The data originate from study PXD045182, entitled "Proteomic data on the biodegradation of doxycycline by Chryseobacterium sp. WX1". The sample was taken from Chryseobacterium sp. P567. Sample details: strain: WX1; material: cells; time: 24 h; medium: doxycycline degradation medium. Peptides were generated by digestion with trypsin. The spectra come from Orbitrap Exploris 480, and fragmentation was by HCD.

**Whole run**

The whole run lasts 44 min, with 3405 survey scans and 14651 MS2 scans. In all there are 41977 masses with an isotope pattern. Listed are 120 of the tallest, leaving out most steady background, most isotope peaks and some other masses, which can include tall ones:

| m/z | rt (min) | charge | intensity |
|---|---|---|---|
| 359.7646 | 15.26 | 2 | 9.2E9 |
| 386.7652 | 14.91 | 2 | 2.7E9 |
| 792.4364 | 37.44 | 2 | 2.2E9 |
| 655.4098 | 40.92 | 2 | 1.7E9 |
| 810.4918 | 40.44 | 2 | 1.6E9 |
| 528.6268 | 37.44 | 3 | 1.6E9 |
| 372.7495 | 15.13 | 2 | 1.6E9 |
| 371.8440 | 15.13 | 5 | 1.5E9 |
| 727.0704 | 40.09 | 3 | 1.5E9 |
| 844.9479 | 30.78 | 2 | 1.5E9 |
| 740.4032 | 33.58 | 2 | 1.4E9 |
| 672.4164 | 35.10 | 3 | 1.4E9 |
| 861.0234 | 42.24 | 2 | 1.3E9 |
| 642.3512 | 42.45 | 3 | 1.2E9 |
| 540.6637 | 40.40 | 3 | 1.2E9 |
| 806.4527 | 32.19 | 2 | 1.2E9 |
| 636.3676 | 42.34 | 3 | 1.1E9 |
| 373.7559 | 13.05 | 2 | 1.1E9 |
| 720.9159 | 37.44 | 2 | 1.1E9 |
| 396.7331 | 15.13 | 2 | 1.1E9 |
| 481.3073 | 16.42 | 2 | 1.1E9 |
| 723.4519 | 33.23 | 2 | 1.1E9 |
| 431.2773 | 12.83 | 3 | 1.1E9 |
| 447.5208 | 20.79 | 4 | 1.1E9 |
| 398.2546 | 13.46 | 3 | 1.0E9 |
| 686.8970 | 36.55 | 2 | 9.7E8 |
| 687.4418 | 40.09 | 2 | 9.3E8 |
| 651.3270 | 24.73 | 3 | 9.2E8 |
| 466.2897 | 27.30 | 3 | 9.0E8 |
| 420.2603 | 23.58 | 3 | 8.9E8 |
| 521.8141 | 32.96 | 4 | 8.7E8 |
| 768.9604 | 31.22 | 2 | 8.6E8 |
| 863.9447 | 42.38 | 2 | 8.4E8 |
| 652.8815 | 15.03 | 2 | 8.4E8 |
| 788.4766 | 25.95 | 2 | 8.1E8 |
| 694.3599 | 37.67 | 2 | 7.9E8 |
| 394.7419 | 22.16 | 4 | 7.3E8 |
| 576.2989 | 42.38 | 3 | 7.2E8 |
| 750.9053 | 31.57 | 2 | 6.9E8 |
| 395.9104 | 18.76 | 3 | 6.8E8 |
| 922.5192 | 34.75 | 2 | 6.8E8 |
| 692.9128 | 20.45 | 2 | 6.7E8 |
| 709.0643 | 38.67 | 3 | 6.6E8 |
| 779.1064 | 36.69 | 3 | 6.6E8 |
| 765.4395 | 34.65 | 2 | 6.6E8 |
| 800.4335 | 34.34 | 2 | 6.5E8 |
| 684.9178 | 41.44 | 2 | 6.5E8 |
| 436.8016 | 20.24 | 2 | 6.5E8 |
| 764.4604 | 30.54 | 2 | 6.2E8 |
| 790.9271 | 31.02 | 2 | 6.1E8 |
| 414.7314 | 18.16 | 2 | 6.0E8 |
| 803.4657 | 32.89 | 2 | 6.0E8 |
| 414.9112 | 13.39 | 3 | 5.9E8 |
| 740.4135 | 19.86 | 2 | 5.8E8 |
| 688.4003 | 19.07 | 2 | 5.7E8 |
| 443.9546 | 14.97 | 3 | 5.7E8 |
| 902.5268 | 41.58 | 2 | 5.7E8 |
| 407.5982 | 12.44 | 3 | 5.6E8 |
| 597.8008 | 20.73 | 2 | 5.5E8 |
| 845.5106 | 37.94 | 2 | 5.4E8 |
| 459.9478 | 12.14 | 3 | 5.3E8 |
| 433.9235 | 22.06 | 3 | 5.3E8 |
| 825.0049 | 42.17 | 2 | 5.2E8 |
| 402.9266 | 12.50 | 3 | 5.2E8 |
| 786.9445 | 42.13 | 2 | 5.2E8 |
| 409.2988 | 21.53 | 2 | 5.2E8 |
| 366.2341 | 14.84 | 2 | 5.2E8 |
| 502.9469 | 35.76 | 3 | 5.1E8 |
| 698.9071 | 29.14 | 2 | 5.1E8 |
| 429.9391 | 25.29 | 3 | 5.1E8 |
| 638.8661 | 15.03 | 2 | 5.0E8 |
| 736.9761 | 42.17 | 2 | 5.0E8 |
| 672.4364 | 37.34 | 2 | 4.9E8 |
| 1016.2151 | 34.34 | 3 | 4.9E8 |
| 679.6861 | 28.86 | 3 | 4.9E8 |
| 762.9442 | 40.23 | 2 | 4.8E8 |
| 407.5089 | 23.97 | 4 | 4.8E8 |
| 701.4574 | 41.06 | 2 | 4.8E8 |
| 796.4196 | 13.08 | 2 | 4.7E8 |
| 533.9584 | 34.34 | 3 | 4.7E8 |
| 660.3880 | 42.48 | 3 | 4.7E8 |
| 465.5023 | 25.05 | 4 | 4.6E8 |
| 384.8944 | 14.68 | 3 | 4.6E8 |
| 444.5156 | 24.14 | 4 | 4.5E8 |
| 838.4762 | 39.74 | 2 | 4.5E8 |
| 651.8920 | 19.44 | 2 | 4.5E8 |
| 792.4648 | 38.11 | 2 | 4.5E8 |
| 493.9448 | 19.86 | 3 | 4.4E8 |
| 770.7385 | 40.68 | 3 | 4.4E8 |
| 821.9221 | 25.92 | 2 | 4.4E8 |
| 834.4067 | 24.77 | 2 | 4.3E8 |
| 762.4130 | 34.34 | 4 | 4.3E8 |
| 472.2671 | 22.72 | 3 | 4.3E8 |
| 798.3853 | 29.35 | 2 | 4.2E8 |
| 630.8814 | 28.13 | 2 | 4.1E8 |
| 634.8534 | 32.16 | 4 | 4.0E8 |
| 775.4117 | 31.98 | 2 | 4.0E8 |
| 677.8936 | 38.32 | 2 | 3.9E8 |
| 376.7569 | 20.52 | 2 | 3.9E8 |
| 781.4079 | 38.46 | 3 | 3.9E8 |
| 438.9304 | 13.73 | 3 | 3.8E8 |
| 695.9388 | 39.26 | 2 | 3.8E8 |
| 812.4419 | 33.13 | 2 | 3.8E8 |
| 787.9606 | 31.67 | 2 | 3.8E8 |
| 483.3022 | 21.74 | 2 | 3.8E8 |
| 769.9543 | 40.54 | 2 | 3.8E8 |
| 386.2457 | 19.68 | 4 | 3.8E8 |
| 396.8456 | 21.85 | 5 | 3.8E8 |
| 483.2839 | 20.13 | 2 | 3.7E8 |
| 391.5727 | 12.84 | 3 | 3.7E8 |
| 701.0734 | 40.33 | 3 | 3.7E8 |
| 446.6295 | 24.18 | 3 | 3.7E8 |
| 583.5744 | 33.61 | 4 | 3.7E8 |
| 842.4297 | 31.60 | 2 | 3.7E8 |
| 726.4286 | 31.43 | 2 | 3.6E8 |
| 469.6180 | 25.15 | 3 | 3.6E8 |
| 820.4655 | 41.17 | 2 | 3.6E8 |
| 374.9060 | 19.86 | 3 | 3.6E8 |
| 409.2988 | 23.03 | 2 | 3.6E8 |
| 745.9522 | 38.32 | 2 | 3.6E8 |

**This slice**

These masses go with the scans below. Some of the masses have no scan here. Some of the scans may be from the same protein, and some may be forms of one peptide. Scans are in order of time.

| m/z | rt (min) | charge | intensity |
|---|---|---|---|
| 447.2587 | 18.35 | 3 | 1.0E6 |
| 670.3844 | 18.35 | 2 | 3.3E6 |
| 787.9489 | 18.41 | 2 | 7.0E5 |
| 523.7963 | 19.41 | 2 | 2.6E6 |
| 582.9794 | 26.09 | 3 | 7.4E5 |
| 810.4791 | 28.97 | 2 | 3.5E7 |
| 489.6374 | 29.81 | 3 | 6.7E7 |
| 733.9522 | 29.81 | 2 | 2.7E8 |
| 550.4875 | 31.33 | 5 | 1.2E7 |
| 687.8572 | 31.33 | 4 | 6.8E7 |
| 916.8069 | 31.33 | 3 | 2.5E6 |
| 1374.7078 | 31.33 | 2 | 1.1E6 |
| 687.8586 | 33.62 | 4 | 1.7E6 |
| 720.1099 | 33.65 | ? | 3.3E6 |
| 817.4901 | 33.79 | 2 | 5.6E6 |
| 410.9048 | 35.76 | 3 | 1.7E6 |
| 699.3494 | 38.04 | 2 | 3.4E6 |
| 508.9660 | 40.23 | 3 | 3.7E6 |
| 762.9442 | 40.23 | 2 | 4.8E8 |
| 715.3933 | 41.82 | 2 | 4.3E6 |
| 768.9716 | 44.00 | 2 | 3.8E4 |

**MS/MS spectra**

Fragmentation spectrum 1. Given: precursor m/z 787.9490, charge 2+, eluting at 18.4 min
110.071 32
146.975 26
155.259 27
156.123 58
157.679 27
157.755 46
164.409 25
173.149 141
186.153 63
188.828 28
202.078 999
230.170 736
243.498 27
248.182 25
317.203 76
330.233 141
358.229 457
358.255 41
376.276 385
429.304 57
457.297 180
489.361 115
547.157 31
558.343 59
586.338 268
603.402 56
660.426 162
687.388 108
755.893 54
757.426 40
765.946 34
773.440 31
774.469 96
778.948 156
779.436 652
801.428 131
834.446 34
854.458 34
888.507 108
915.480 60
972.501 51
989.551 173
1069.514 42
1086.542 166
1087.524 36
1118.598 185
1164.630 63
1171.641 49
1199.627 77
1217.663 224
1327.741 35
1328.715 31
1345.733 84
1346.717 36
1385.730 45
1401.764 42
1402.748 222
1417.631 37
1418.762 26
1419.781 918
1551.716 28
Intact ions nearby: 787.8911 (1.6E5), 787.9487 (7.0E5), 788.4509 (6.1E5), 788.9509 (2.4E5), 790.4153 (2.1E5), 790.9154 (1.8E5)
Marked peaks: y(1) +K[+229.1629] = 376.276 | y(2) +L = 489.361 | y(3) +N = 603.402 | y(4) +G = 660.426 | y(5) +N = 774.469 | y(6) +N = 888.507 | y(7) +T = 989.551 | y(8) +E = 1118.598 | y(9) +V = 1217.663 | b(1) +[+229.1629]-Q = 358.229 | b(2) +V = 457.297 | b(3) +E = 586.338 | b(4) +T = 687.388 | b(5) +N = 801.428 | b(6) +N = 915.480 | b(7) +G = 972.501 | b(8) +N = 1086.542 | b(9) +L = 1199.627 | b(8)-NH3 = 1069.514 | a(1) = 330.233 | a(2) = 429.304 | a(3) = 558.343 | a(5) = 773.440 | prec-H2O++ = 778.948 | prec-NH3++ = 779.436 | whole tag = 230.170
Proposed sequence: [+229.1629]-QVETNNGNLK[+229.1629] (99%)
From: Porin family protein (EU348_02495, A0A411DI92, Chryseobacterium indologenes)

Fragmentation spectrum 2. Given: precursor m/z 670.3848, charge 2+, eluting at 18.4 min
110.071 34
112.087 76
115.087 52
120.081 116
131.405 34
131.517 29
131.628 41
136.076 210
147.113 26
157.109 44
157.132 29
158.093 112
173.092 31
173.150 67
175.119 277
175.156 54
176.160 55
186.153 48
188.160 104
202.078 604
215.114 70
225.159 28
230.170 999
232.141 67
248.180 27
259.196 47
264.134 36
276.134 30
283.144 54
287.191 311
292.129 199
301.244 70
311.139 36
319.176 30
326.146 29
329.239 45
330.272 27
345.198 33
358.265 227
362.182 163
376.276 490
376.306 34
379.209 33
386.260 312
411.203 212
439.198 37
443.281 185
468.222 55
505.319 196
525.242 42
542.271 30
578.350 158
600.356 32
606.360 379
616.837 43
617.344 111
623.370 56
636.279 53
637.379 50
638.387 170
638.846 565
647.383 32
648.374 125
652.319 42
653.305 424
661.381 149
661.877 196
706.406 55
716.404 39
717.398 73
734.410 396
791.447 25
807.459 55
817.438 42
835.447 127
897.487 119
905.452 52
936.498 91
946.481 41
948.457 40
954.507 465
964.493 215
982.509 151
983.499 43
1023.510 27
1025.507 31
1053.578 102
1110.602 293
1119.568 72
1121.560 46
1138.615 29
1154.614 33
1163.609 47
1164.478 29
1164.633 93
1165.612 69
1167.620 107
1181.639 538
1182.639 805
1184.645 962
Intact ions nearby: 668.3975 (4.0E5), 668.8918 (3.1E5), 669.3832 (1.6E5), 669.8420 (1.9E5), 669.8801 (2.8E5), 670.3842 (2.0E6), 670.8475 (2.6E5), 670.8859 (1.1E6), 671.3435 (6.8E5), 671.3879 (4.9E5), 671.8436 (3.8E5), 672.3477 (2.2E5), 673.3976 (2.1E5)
Marked peaks: y(1) +K[+229.1629] = 376.276 | y(2) +E = 505.319 | y(3) +T = 606.360 | y(5) +YQ = 897.487 | y(6) +G = 954.507 | y(7) +V = 1053.578 | b(1) +[+229.1629]-G = 287.191 | b(2) +V = 386.260 | b(3) +G = 443.281 | b(5) +YQ = 734.410 | b(6) +T = 835.447 | b(7) +E = 964.493 | y(4)-NH3 = 717.398 | y(6)-H2O = 936.498 | b(6)-H2O = 817.438 | b(7)-H2O = 946.481 | a(1) = 259.196 | a(2) = 358.265 | a(5) = 706.406 | a(6) = 807.459 | prec-H2O++ = 661.381 | prec-NH3++ = 661.877 | Y immonium = 136.076 | whole tag = 230.170
Proposed sequence: [+229.1629]-GVGYQTEK[+229.1629] (98%)
From: Porin family protein (EU348_02495, A0A411DI92, Chryseobacterium indologenes)

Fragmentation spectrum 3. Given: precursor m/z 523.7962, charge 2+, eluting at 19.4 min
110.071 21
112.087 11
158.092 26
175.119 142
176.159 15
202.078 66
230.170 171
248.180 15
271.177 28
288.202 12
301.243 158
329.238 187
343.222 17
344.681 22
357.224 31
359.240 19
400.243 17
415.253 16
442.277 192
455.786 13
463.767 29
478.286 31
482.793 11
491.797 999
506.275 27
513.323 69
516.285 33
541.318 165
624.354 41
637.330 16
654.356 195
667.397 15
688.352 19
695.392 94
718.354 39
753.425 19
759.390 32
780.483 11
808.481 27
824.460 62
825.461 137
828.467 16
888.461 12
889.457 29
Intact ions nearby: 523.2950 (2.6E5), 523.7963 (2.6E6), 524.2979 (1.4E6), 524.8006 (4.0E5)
Marked peaks: y(1) +R = 175.119 | y(2) +I = 288.202 | y(3) +A = 359.240 | y(4) +M[+15.9949] = 506.275 | y(6) +PD = 718.354 | b(1) +[+229.1629]-V = 329.238 | b(3) +PD = 541.318 | b(4) +M[+15.9949] = 688.352 | b(5) +A = 759.390 | y(1)-NH3 = 158.092 | y(2)-NH3 = 271.177 | y(4)-CH4SO = 442.277 | y(6)-CH4SO = 654.356 | b(4)-CH4SO = 624.354 | b(5)-CH4SO = 695.392 | b(6)-CH4SO = 808.481 | a(1) = 301.243 | a(3) = 513.323 | prec-CH4SO++ = 491.797 | R-NH3 immonium = 112.087 | whole tag = 230.170
Proposed sequence: [+229.1629]-VPDM[+15.9949]AIR (99%)
From: Ribosomal protein uS12 methylthiotransferase RimO (rimO, A0A411DJP6, Chryseobacterium indologenes)

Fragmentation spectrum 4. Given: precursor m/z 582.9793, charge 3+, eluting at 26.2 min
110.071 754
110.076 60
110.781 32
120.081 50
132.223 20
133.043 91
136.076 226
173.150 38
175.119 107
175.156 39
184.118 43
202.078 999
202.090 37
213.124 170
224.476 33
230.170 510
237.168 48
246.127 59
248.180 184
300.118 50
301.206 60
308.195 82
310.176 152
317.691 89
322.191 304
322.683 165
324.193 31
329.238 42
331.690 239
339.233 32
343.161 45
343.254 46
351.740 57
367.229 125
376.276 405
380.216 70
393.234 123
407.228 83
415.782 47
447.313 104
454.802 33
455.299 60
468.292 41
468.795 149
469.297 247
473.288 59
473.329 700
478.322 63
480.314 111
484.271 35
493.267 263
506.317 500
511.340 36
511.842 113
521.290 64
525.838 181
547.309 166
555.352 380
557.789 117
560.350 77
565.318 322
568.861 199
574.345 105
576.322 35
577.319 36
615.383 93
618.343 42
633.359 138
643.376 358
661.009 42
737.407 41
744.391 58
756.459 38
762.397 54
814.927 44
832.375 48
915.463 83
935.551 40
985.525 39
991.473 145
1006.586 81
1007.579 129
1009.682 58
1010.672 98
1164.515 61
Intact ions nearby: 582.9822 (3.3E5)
Marked peaks: y(1) +K[+229.1629] = 376.276 | y(2) +P = 473.329 | y(2)++ = 237.168 | y(3) +C[+57.0215] = 633.359 | y(4) +E = 762.397 | y(7) +GGD = 991.473 | b(1) +[+229.1629]-Y = 393.234 | b(2) +I = 506.317 | b(3) +H = 643.376 | b(3)++ = 322.191 | b(4) +I = 756.459 | b(7) +GGD = 985.525 | b(7)++ = 493.267 | b(8)++ +E = 557.789 | y(4)-H2O = 744.391 | a(2) = 478.322 | a(3) = 615.383 | internal IGGD = 343.161 | H immonium = 110.071 | C(cam) immonium = 133.043 | Y immonium = 136.076 | whole tag = 230.170
Proposed sequence: [+229.1629]-YIHIGGDEC[+57.0215]PK[+229.1629] (99%)
From: beta-N-acetylhexosaminidase (EU348_08710, A0A411DLK2, Chryseobacterium indologenes)

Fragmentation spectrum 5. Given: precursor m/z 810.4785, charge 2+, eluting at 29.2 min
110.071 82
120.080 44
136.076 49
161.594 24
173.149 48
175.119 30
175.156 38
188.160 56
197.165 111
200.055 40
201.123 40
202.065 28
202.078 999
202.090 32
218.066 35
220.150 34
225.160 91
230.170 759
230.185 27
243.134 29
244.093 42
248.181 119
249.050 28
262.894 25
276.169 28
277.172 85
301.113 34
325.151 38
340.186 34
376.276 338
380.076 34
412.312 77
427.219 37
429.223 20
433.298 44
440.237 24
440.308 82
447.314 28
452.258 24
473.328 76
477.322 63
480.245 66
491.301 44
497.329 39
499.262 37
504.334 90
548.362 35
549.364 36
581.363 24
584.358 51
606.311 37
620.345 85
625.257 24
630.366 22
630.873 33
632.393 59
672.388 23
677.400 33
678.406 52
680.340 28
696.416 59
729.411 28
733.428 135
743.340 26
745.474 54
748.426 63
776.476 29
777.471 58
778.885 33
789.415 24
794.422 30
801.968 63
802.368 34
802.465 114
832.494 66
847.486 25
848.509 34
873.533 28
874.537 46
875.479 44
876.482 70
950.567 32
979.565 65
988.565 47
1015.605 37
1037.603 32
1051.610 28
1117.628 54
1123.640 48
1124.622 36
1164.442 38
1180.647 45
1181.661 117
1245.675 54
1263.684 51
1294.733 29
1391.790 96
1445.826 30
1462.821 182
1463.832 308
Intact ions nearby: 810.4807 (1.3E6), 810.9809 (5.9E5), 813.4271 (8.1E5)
Marked peaks: y(1) +K[+229.1629] = 376.276 | y(2) +Q = 504.334 | y(3) +Q = 632.393 | y(4) +L = 745.474 | y(5) +Q = 873.533 | y(7) +SY = 1123.640 | y(8) +G = 1180.647 | b(2) +[+229.1629]-PI = 440.308 | b(3) +G = 497.329 | b(4) +S = 584.358 | b(6) +YQ = 875.479 | b(7) +L = 988.565 | b(5)-H2O = 729.411 | a(2) = 412.312 | a(6) = 847.486 | prec-NH3++ = 801.968 | Y immonium = 136.076 | whole tag = 230.170 | prec-NH3++ isotope = 802.465
Proposed sequence: [+229.1629]-PIGSYQLQQK[+229.1629] (99%)
From: glutaryl-CoA dehydrogenase (ETF) (EU348_21360, A0A411DTB2, Chryseobacterium indologenes)

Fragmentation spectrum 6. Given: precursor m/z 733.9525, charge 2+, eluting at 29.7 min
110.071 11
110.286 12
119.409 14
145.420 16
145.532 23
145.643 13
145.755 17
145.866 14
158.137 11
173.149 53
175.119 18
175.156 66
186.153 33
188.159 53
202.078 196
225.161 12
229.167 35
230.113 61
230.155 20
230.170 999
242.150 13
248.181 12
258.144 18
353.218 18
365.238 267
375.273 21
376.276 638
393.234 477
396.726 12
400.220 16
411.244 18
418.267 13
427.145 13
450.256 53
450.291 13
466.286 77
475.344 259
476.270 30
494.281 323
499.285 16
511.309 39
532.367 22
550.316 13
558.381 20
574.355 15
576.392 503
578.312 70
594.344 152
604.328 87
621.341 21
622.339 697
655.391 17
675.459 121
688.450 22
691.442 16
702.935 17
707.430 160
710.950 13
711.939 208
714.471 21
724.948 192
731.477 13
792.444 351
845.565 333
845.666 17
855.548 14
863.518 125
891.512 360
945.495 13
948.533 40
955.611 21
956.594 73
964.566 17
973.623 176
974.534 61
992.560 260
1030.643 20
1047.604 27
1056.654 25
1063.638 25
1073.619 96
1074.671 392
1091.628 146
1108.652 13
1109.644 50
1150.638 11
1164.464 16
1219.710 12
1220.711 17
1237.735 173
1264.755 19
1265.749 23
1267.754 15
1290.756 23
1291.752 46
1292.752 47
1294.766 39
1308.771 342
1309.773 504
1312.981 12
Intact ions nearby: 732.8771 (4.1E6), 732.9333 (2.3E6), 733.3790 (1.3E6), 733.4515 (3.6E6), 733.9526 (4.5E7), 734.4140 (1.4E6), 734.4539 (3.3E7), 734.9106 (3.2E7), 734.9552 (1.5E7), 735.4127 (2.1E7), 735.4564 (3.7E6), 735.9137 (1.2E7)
Marked peaks: y(1) +K[+229.1629] = 376.276 | y(2) +V = 475.344 | y(3) +T = 576.392 | y(4) +V = 675.459 | y(6) +IG = 845.565 | y(7) +Q = 973.623 | y(8) +T = 1074.671 | b(1) +[+229.1629]-Y = 393.234 | b(2) +T = 494.281 | b(3) +Q = 622.339 | b(5) +IG = 792.444 | b(6) +V = 891.512 | b(7) +T = 992.560 | b(8) +V = 1091.628 | y(3)-H2O = 558.381 | y(5)-H2O = 714.471 | y(7)-H2O = 955.611 | y(7)-NH3 = 956.594 | y(8)-H2O = 1056.654 | b(2)-H2O = 476.270 | b(3)-H2O = 604.328 | b(8)-H2O = 1073.619 | a(1) = 365.238 | a(2) = 466.286 | a(3) = 594.344 | a(6) = 863.518 | a(7) = 964.566 | a(8) = 1063.638 | prec-H2O++ = 724.948 | internal TQ = 230.113 | internal QI = 242.150 | internal GVT = 258.144 | internal TQIG = 400.220 | whole tag = 230.170
Proposed sequence: [+229.1629]-YTQIGVTVK[+229.1629] (99%)
From: Porin family protein (EU348_02495, A0A411DI92, Chryseobacterium indologenes)

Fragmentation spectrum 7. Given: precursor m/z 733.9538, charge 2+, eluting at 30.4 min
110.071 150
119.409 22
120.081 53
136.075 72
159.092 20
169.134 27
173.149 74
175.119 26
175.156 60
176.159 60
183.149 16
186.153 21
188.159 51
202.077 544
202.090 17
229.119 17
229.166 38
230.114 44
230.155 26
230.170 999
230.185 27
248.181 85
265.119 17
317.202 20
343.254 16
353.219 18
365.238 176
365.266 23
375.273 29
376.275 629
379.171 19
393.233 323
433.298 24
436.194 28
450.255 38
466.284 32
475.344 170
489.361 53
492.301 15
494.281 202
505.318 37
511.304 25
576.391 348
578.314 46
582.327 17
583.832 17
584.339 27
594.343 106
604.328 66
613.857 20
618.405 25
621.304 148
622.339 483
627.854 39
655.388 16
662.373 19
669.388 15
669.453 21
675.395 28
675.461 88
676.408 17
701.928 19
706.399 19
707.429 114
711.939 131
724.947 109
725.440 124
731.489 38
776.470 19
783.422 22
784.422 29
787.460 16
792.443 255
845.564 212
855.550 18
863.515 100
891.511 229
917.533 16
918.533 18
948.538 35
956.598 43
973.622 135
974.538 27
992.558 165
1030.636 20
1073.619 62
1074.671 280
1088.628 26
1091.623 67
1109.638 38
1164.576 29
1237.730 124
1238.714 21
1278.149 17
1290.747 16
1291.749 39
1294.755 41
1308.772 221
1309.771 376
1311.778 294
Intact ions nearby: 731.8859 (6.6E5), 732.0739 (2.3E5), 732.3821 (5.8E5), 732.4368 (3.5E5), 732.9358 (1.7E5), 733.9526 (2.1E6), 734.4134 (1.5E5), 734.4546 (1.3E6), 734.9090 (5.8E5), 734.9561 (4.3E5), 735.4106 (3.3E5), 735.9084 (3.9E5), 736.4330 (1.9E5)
Same precursor as scan 6. The peaks in common include that scan's b(8), y(1), y(2), y(3), y(4), y(6), y(7) and y(8).
Marked peaks: y(1) +K[+229.1629] = 376.275 | y(2) +V = 475.344 | y(3) +T = 576.391 | y(4) +V = 675.461 | y(6) +IG = 845.564 | y(7) +Q = 973.622 | y(8) +T = 1074.671 | b(1) +[+229.1629]-Y = 393.233 | b(2) +T = 494.281 | b(3) +Q = 622.339 | b(5) +IG = 792.443 | b(6) +V = 891.511 | b(7) +T = 992.558 | b(8) +V = 1091.623 | y(7)-NH3 = 956.598 | b(3)-H2O = 604.328 | b(8)-H2O = 1073.619 | a(1) = 365.238 | a(2) = 466.284 | a(3) = 594.343 | a(6) = 863.515 | prec-H2O++ = 724.947 | prec-NH3++ = 725.440 | internal TQ = 230.114 | Y immonium = 136.075 | whole tag = 230.170
Proposed sequence: [+229.1629]-YTQIGVTVK[+229.1629] (99%)
From: Porin family protein (EU348_02495, A0A411DI92, Chryseobacterium indologenes)

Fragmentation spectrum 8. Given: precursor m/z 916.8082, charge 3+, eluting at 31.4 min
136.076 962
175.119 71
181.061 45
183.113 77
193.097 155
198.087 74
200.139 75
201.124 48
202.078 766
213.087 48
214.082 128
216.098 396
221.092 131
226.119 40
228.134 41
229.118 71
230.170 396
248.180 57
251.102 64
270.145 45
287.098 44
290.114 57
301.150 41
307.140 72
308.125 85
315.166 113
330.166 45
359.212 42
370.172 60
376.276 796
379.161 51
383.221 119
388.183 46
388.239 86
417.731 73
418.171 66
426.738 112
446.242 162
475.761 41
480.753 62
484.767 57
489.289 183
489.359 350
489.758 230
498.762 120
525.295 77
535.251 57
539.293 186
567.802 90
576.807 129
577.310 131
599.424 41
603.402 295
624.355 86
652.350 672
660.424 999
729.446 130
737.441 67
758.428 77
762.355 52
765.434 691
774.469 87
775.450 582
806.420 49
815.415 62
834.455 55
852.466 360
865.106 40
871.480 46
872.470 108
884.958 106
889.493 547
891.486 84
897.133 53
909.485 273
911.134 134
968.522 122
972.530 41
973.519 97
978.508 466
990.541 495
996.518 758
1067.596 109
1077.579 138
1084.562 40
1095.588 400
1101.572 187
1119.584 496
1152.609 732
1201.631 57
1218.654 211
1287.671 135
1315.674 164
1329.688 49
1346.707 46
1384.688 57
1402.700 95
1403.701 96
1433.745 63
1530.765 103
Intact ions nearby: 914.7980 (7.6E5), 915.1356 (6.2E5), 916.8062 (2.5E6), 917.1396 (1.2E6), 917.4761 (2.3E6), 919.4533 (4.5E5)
Compared with scan 1, the neutral mass is about 1173.52 Da heavier. Recurring here: that scan's y(1), y(2), y(3) and y(4).
Marked peaks: y(1) +K[+229.1629] = 376.276 | y(2) +L = 489.359 | y(3) +N = 603.402 | y(4) +G = 660.424 | y(5) +N[+0.9840] = 775.450 | y(6) +N = 889.493 | y(7) +T = 990.541 | y(8) +E = 1119.584 | y(9) +V = 1218.654 | y(10) +Q = 1346.707 | y(11) +S = 1433.745 | b(2) +[+229.1629]-GT = 388.239 | b(3) +T = 489.289 | b(4) +Y = 652.350 | b(5) +L = 765.434 | b(6) +S = 852.466 | b(7) +G = 909.485 | b(8) +S = 996.518 | b(9) +V = 1095.588 | b(10) +G = 1152.609 | b(11) +Y = 1315.674 | b(12) +S = 1402.700 | b(13) +Q = 1530.765 | y(5)-NH3 = 758.428 | y(6)-NH3 = 872.470 | y(7)-H2O = 972.530 | y(7)-NH3 = 973.519 | y(8)-H2O = 1101.572 | y(9)-NH3 = 1201.631 | y(10)-NH3 = 1329.688 | b(6)-H2O = 834.455 | b(8)-H2O = 978.508 | b(9)-H2O = 1077.579 | b(12)-H2O = 1384.688 | a(4) = 624.355 | a(5) = 737.441 | a(8) = 968.522 | a(9) = 1067.596 | a(11) = 1287.671 | prec-NH3+++ = 911.134 | internal LS-H2O = 183.113 | internal GY-CO = 193.097 | internal SQ-H2O = 198.087 | internal QV-CO = 200.139 | internal LS = 201.124 | internal SQ = 216.098 | internal GY = 221.092 | internal QV = 228.134 | internal VE = 229.118 | internal YS = 251.102 | internal NN[+0.9840]G = 287.098 | internal GYS-H2O = 290.114 | internal GSVG = 301.150 | internal GYS = 308.125 | internal SQV = 315.166 | internal VET = 330.166 | internal YSQ = 379.161 | Y immonium = 136.076 | whole tag = 230.170 | b(12) isotope = 1403.701
Proposed sequence: [+229.1629]-GTTYLSGSVGYSQVETNN[+0.9840]GNLK[+229.1629] (98%)
From: Porin family protein (EU348_02495, A0A411DI92, Chryseobacterium indologenes)

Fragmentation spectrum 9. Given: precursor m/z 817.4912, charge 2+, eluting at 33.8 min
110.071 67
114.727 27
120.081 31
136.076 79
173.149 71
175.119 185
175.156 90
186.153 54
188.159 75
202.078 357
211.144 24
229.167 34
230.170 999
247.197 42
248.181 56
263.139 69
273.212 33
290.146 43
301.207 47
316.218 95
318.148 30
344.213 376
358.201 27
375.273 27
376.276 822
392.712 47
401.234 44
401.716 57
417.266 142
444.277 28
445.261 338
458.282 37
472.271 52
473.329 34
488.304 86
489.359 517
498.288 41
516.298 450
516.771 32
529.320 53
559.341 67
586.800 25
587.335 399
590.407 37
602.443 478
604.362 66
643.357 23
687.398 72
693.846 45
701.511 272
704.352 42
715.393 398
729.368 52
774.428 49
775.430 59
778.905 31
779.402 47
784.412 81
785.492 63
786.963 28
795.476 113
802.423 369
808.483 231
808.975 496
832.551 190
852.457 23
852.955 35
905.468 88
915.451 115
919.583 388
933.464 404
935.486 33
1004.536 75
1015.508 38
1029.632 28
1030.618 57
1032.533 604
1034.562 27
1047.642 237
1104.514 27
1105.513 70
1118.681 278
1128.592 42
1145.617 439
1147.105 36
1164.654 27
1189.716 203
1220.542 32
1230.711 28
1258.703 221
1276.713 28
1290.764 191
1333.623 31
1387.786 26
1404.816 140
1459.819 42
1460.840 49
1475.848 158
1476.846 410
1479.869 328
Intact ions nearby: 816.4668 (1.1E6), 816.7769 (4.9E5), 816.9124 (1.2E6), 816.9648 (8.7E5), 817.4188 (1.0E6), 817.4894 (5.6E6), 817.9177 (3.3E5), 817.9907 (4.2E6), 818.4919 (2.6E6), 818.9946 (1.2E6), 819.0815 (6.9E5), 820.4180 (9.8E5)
Marked peaks: y(1) +K[+229.1629] = 376.276 | y(2) +L = 489.359 | y(3) +L = 602.443 | y(4) +V = 701.511 | y(5) +M = 832.551 | y(6) +S = 919.583 | y(7) +Q = 1047.642 | y(8) +A = 1118.681 | y(9) +A = 1189.716 | y(10) +T = 1290.764 | b(1) +[+229.1629]-N = 344.213 | b(2) +T = 445.261 | b(3) +A = 516.298 | b(4) +A = 587.335 | b(5) +Q = 715.393 | b(6) +S = 802.423 | b(7) +M = 933.464 | b(8) +V = 1032.533 | b(9) +L = 1145.617 | b(10) +L = 1258.703 | y(7)-H2O = 1029.632 | y(7)-NH3 = 1030.618 | b(3)-H2O = 498.288 | b(6)-H2O = 784.412 | b(7)-H2O = 915.451 | b(8)-NH3 = 1015.508 | b(9)-NH3 = 1128.592 | a(1) = 316.218 | a(2) = 417.266 | a(3) = 488.304 | a(4) = 559.341 | a(5) = 687.398 | a(6) = 774.428 | a(7) = 905.468 | a(8) = 1004.536 | a(10) = 1230.711 | prec-H2O++ = 808.483 | prec-NH3++ = 808.975 | internal SMV = 318.148 | whole tag = 230.170
Proposed sequence: [+229.1629]-NTAAQSMVLLK[+229.1629] (99%)
From: Periplasmic beta-glucosidase (bglX, A0A411DIK0, Chryseobacterium indologenes)

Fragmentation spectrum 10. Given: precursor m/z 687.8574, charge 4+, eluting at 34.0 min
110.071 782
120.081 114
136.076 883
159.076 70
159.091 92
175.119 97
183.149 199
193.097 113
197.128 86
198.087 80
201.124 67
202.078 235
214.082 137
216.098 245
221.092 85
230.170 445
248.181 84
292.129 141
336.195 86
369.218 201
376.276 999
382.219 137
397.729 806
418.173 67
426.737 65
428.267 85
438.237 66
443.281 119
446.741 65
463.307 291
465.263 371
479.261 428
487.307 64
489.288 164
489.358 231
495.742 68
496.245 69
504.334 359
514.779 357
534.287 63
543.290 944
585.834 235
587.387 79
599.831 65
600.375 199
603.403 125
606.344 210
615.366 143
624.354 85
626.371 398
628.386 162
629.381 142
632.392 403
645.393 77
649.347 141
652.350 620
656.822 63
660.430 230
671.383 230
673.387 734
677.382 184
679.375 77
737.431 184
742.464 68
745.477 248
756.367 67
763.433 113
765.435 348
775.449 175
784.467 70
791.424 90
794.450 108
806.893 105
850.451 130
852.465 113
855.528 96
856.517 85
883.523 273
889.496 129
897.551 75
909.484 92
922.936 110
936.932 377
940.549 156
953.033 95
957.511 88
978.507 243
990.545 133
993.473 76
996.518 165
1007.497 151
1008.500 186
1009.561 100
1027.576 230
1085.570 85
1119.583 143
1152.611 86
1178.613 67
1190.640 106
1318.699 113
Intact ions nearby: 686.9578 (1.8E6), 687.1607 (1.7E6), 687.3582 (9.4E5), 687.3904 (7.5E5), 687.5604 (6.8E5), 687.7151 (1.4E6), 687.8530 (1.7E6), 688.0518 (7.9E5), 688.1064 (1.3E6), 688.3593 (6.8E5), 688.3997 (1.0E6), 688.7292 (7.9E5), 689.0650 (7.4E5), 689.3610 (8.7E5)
Same neutral mass as scan 8, in a different charge state, but 3 min later. Recurring here: that scan's y(1), y(2), y(3), y(4), y(5), y(6), y(7) and y(8).
Marked peaks: y(1) +K[+229.1629] = 376.276 | y(2) +L = 489.358 | y(3) +N = 603.403 | y(4) +G = 660.430 | y(5) +N[+0.9840] = 775.449 | y(6) +N = 889.496 | y(7) +T = 990.545 | y(8) +E = 1119.583 | b(3) +[+229.1629]-GTT = 489.288 | b(4) +Y = 652.350 | b(5) +L = 765.435 | b(6) +S = 852.465 | b(7) +G = 909.484 | b(8) +S = 996.518 | b(10) +VG = 1152.611 | b(8)-H2O = 978.507 | a(4) = 624.354 | Y immonium = 136.076 | whole tag = 230.170
Proposed sequence: [+229.1629]-GTTYLSGSVGYSQVETNN[+0.9840]GNLK[+229.1629] (98%)
From: Porin family protein (EU348_02495, A0A411DI92, Chryseobacterium indologenes)

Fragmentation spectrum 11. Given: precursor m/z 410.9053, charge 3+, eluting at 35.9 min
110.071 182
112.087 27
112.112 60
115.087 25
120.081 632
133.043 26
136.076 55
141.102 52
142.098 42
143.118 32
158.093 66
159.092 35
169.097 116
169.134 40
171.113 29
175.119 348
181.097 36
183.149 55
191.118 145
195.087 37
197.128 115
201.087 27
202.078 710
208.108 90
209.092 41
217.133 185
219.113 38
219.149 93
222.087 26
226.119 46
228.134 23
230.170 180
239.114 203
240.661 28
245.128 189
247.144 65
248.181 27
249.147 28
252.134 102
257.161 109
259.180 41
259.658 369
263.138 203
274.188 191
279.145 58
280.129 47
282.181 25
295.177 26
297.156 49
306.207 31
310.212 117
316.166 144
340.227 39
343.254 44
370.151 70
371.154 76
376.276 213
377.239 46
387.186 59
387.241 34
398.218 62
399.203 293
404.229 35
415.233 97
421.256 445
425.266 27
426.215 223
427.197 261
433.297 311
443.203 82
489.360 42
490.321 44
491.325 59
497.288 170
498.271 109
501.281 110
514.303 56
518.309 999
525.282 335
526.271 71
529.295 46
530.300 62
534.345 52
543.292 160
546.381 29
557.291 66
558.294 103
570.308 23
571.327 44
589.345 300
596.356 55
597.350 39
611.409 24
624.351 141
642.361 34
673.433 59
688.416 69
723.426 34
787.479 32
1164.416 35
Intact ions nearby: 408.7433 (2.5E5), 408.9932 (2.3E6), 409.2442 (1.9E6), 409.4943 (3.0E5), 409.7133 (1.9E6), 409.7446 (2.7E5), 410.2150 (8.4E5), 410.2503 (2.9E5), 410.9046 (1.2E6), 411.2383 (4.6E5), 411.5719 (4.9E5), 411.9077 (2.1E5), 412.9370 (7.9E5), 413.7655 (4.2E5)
Marked peaks: y(1) +R = 175.119 | y(2) +V = 274.188 | y(3) +F = 421.256 | y(4) +P = 518.309 | y(4)++ = 259.658 | y(5) +A = 589.345 | y(5)++ = 295.177 | y(6) +V = 688.416 | y(7) +V = 787.479 | b(2) +QP = 226.119 | b(3) +A = 297.156 | b(5) +FV = 543.292 | b(6) +V = 642.361 | y(1)-NH3 = 158.093 | y(2)-NH3 = 257.161 | y(3)-NH3 = 404.229 | y(4)-NH3 = 501.281 | b(2)-H2O = 208.108 | b(2)-NH3 = 209.092 | b(3)-H2O = 279.145 | b(3)-NH3 = 280.129 | b(4)-H2O = 426.215 | b(4)-NH3 = 427.197 | b(5)-H2O = 525.282 | b(5)-NH3 = 526.271 | b(6)-H2O = 624.351 | internal PA-CO = 141.102 | internal VA-CO = 143.118 | internal PA = 169.097 | internal VA = 171.113 | internal AF-CO = 191.118 | internal PF-CO = 217.133 | internal AF = 219.113 | internal FV-CO = 219.149 | internal PF = 245.128 | internal FV = 247.144 | internal PAF = 316.166 | internal PAFV = 415.233 | internal PAFVV = 514.303 | R-NH3 immonium = 112.087 | F immonium = 120.081
Proposed sequence: QPAFVVAPFVR (99%)
From: Porin family protein (EU348_02495, A0A411DI92, Chryseobacterium indologenes)

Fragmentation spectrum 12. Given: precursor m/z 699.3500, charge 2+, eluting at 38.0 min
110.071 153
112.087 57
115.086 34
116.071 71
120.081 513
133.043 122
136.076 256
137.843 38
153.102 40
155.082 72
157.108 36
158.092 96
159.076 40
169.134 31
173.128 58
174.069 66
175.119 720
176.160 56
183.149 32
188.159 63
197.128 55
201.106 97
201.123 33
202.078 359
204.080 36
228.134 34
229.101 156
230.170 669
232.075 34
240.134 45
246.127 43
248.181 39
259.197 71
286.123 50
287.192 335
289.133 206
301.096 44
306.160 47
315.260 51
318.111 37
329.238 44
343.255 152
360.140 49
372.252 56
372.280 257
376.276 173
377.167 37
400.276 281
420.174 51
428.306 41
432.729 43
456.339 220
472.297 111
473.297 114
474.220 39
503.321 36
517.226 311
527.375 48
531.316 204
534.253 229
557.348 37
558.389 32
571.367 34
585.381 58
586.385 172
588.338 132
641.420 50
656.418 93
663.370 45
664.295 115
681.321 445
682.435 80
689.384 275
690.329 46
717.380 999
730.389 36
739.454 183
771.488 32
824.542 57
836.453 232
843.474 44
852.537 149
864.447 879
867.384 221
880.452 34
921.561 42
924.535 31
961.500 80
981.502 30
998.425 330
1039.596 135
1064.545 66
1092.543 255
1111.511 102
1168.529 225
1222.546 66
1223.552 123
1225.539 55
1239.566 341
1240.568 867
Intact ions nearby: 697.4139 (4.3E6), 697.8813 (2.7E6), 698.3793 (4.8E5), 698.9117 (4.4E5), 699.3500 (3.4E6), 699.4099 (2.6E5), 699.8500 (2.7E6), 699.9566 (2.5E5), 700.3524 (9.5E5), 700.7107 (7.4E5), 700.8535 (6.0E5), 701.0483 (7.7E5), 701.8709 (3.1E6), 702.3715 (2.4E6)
Marked peaks: y(1) +R = 175.119 | y(2) +M = 306.160 | y(4) +PM = 534.253 | y(5) +F = 681.321 | y(7) +GE = 867.384 | y(8) +M = 998.425 | y(9) +I = 1111.511 | b(1) +[+229.1629]-G = 287.192 | b(2) +I = 400.276 | b(3) +M = 531.316 | b(4) +G = 588.338 | b(5) +E = 717.380 | b(6) +F = 864.447 | b(7) +P = 961.500 | b(8) +M = 1092.543 | y(1)-H2O = 157.108 | y(1)-NH3 = 158.092 | y(2)-NH3 = 289.133 | y(3)-NH3 = 420.174 | y(4)-NH3 = 517.226 | y(5)-NH3 = 664.295 | a(1) = 259.197 | a(2) = 372.280 | a(3) = 503.321 | a(5) = 689.384 | a(6) = 836.453 | a(8) = 1064.545 | internal PM-CO = 201.106 | internal PM = 229.101 | internal MGE = 318.111 | internal PMM = 360.140 | R-NH3 immonium = 112.087 | F immonium = 120.081 | whole tag = 230.170
Proposed sequence: [+229.1629]-GIMGEFPMMR (99%)
From: glutaryl-CoA dehydrogenase (ETF) (EU348_21360, A0A411DTB2, Chryseobacterium indologenes)

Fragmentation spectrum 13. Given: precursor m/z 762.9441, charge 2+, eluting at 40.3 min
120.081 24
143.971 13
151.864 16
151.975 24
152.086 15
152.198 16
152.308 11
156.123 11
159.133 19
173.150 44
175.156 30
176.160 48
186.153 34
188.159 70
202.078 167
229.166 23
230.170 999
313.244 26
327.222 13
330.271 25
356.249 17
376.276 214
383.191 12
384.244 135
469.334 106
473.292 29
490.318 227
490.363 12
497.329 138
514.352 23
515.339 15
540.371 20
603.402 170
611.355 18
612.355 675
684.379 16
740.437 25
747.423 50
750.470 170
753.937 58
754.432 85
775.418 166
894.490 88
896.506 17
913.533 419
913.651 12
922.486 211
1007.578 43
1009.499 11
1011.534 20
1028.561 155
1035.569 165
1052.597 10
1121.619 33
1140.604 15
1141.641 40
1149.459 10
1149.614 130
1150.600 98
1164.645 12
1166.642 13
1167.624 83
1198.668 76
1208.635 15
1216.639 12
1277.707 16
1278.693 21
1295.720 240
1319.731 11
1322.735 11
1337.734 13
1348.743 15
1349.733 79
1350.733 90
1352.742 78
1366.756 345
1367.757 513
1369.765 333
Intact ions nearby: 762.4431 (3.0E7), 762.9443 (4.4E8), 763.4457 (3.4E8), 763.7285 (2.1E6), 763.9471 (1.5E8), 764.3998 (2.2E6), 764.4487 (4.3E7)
Marked peaks: y(1) +K[+229.1629] = 376.276 | y(2) +N = 490.318 | y(3) +L = 603.402 | y(4) +F = 750.470 | y(5) +Y = 913.533 | y(6) +D = 1028.561 | y(7) +L = 1141.641 | y(8) +G = 1198.668 | b(1) +[+229.1629]-P = 327.222 | b(2) +G = 384.244 | b(3) +L = 497.329 | b(4) +D = 612.355 | b(5) +Y = 775.418 | b(6) +F = 922.486 | b(7) +L = 1035.569 | b(8) +N = 1149.614 | y(2)-NH3 = 473.292 | y(5)-NH3 = 896.506 | y(6)-NH3 = 1011.534 | a(2) = 356.249 | a(3) = 469.334 | a(5) = 747.423 | a(6) = 894.490 | a(7) = 1007.578 | a(8) = 1121.619 | prec-H2O++ = 753.937 | prec-NH3++ = 754.432 | F immonium = 120.081 | whole tag = 230.170
Proposed sequence: [+229.1629]-PGLDYFLNK[+229.1629] (99%)
From: Porin family protein (EU348_02495, A0A411DI92, Chryseobacterium indologenes)

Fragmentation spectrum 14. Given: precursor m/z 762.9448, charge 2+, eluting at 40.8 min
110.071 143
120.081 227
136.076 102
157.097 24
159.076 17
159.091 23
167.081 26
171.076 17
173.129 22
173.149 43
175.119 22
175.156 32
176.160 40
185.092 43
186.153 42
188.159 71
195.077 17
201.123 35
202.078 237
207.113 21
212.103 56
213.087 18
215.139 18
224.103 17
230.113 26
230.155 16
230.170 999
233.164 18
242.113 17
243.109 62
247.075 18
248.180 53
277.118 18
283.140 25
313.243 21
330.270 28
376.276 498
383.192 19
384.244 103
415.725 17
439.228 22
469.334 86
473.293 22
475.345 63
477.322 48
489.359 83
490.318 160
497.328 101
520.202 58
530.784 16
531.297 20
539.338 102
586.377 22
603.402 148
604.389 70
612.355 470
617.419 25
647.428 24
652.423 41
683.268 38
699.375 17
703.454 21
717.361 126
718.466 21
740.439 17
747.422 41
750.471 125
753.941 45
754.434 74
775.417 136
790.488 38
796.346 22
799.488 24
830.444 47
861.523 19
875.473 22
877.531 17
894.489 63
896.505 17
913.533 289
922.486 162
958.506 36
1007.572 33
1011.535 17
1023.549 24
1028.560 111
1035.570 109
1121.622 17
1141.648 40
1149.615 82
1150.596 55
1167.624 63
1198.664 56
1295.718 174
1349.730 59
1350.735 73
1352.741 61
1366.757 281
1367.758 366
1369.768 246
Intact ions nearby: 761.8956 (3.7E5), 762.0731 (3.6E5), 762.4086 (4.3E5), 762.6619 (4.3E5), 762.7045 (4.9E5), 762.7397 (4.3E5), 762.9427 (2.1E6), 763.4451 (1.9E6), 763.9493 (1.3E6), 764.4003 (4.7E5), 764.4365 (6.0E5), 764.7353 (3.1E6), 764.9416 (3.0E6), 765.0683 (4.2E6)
The same precursor as scan 13. Shared peaks include that scan's y(1), y(2), y(3), y(4), y(5), y(6), y(7) and y(8).
Marked peaks: y(1) +K[+229.1629] = 376.276 | y(2) +N = 490.318 | y(3) +L = 603.402 | y(4) +F = 750.471 | y(5) +Y = 913.533 | y(6) +D = 1028.560 | y(7) +L = 1141.648 | y(8) +G = 1198.664 | b(2) +[+229.1629]-PG = 384.244 | b(3) +L = 497.328 | b(4) +D = 612.355 | b(5) +Y = 775.417 | b(6) +F = 922.486 | b(7) +L = 1035.570 | b(8) +N = 1149.615 | y(2)-NH3 = 473.293 | y(3)-NH3 = 586.377 | y(5)-NH3 = 896.505 | y(6)-NH3 = 1011.535 | a(3) = 469.334 | a(5) = 747.422 | a(6) = 894.489 | a(7) = 1007.572 | a(8) = 1121.622 | prec-H2O++ = 753.941 | prec-NH3++ = 754.434 | F immonium = 120.081 | Y immonium = 136.076 | whole tag = 230.170
Proposed sequence: [+229.1629]-PGLDYFLNK[+229.1629] (99%)
From: Porin family protein (EU348_02495, A0A411DI92, Chryseobacterium indologenes)

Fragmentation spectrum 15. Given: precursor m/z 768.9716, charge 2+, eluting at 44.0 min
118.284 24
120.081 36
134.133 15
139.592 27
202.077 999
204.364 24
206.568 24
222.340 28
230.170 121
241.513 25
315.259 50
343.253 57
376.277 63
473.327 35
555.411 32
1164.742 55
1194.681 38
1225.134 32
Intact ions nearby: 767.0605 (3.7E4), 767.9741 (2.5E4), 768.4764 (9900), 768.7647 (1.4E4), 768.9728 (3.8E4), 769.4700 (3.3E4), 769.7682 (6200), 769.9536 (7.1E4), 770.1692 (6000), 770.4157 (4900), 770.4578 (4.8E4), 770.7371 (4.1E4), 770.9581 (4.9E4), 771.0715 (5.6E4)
Marked peaks: no ion series assigned
Proposed sequence: unidentified

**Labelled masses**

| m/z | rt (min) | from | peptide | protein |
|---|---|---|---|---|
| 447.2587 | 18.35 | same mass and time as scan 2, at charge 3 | [+229.1629]-GVGYQTEK[+229.1629] | Porin family protein (A0A411DI92) |
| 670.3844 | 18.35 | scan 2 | [+229.1629]-GVGYQTEK[+229.1629] | Porin family protein (A0A411DI92) |
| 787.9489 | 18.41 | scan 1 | [+229.1629]-QVETNNGNLK[+229.1629] | Porin family protein (A0A411DI92) |
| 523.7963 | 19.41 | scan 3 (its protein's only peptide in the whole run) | [+229.1629]-VPDM[+15.9949]AIR | rimO (rests on one peptide) |
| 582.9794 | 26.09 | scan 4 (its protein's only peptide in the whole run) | [+229.1629]-YIHIGGDEC[+57.0215]PK[+229.1629] | beta-N-acetylhexosaminidase (A0A411DLK2) (rests on one peptide) |
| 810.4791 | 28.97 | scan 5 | [+229.1629]-PIGSYQLQQK[+229.1629] | glutaryl-CoA dehydrogenase (ETF) (A0A411DTB2) |
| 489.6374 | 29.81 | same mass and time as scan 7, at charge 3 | [+229.1629]-YTQIGVTVK[+229.1629] | Porin family protein (A0A411DI92) |
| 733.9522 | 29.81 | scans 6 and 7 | [+229.1629]-YTQIGVTVK[+229.1629] | Porin family protein (A0A411DI92) |
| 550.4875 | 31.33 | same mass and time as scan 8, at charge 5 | [+229.1629]-GTTYLSGSVGYSQVETNN[+0.9840]GNLK[+229.1629] | Porin family protein (A0A411DI92) |
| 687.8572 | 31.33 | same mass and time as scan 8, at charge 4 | [+229.1629]-GTTYLSGSVGYSQVETNN[+0.9840]GNLK[+229.1629] | Porin family protein (A0A411DI92) |
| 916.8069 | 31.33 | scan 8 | [+229.1629]-GTTYLSGSVGYSQVETNN[+0.9840]GNLK[+229.1629] | Porin family protein (A0A411DI92) |
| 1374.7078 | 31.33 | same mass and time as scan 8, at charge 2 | [+229.1629]-GTTYLSGSVGYSQVETNN[+0.9840]GNLK[+229.1629] | Porin family protein (A0A411DI92) |
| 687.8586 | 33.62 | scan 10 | [+229.1629]-GTTYLSGSVGYSQVETNN[+0.9840]GNLK[+229.1629] | Porin family protein (A0A411DI92) |
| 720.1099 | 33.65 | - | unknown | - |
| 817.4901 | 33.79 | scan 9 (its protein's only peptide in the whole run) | [+229.1629]-NTAAQSMVLLK[+229.1629] | bglX (rests on one peptide) |
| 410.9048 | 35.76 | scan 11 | QPAFVVAPFVR | Porin family protein (A0A411DI92) |
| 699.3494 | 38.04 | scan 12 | [+229.1629]-GIMGEFPMMR | glutaryl-CoA dehydrogenase (ETF) (A0A411DTB2) |
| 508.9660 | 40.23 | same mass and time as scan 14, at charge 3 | [+229.1629]-PGLDYFLNK[+229.1629] | Porin family protein (A0A411DI92) |
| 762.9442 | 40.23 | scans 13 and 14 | [+229.1629]-PGLDYFLNK[+229.1629] | Porin family protein (A0A411DI92) |
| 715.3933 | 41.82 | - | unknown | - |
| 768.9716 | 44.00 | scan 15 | unknown | - |

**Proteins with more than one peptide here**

- Scans 1, 2, 6, 7, 8, 10, 11, 13 and 14: 6 peptides of Porin family protein (EU348_02495, A0A411DI92, Chryseobacterium indologenes). These scans cover residues 23-44, 67-74, 96-106 and 155-172 of its 218 residues.
- Scans 5 and 12: 2 peptides of glutaryl-CoA dehydrogenase (ETF) (EU348_21360, A0A411DTB2, Chryseobacterium indologenes). These scans cover residues 283-292 and 351-360 of its 392 residues.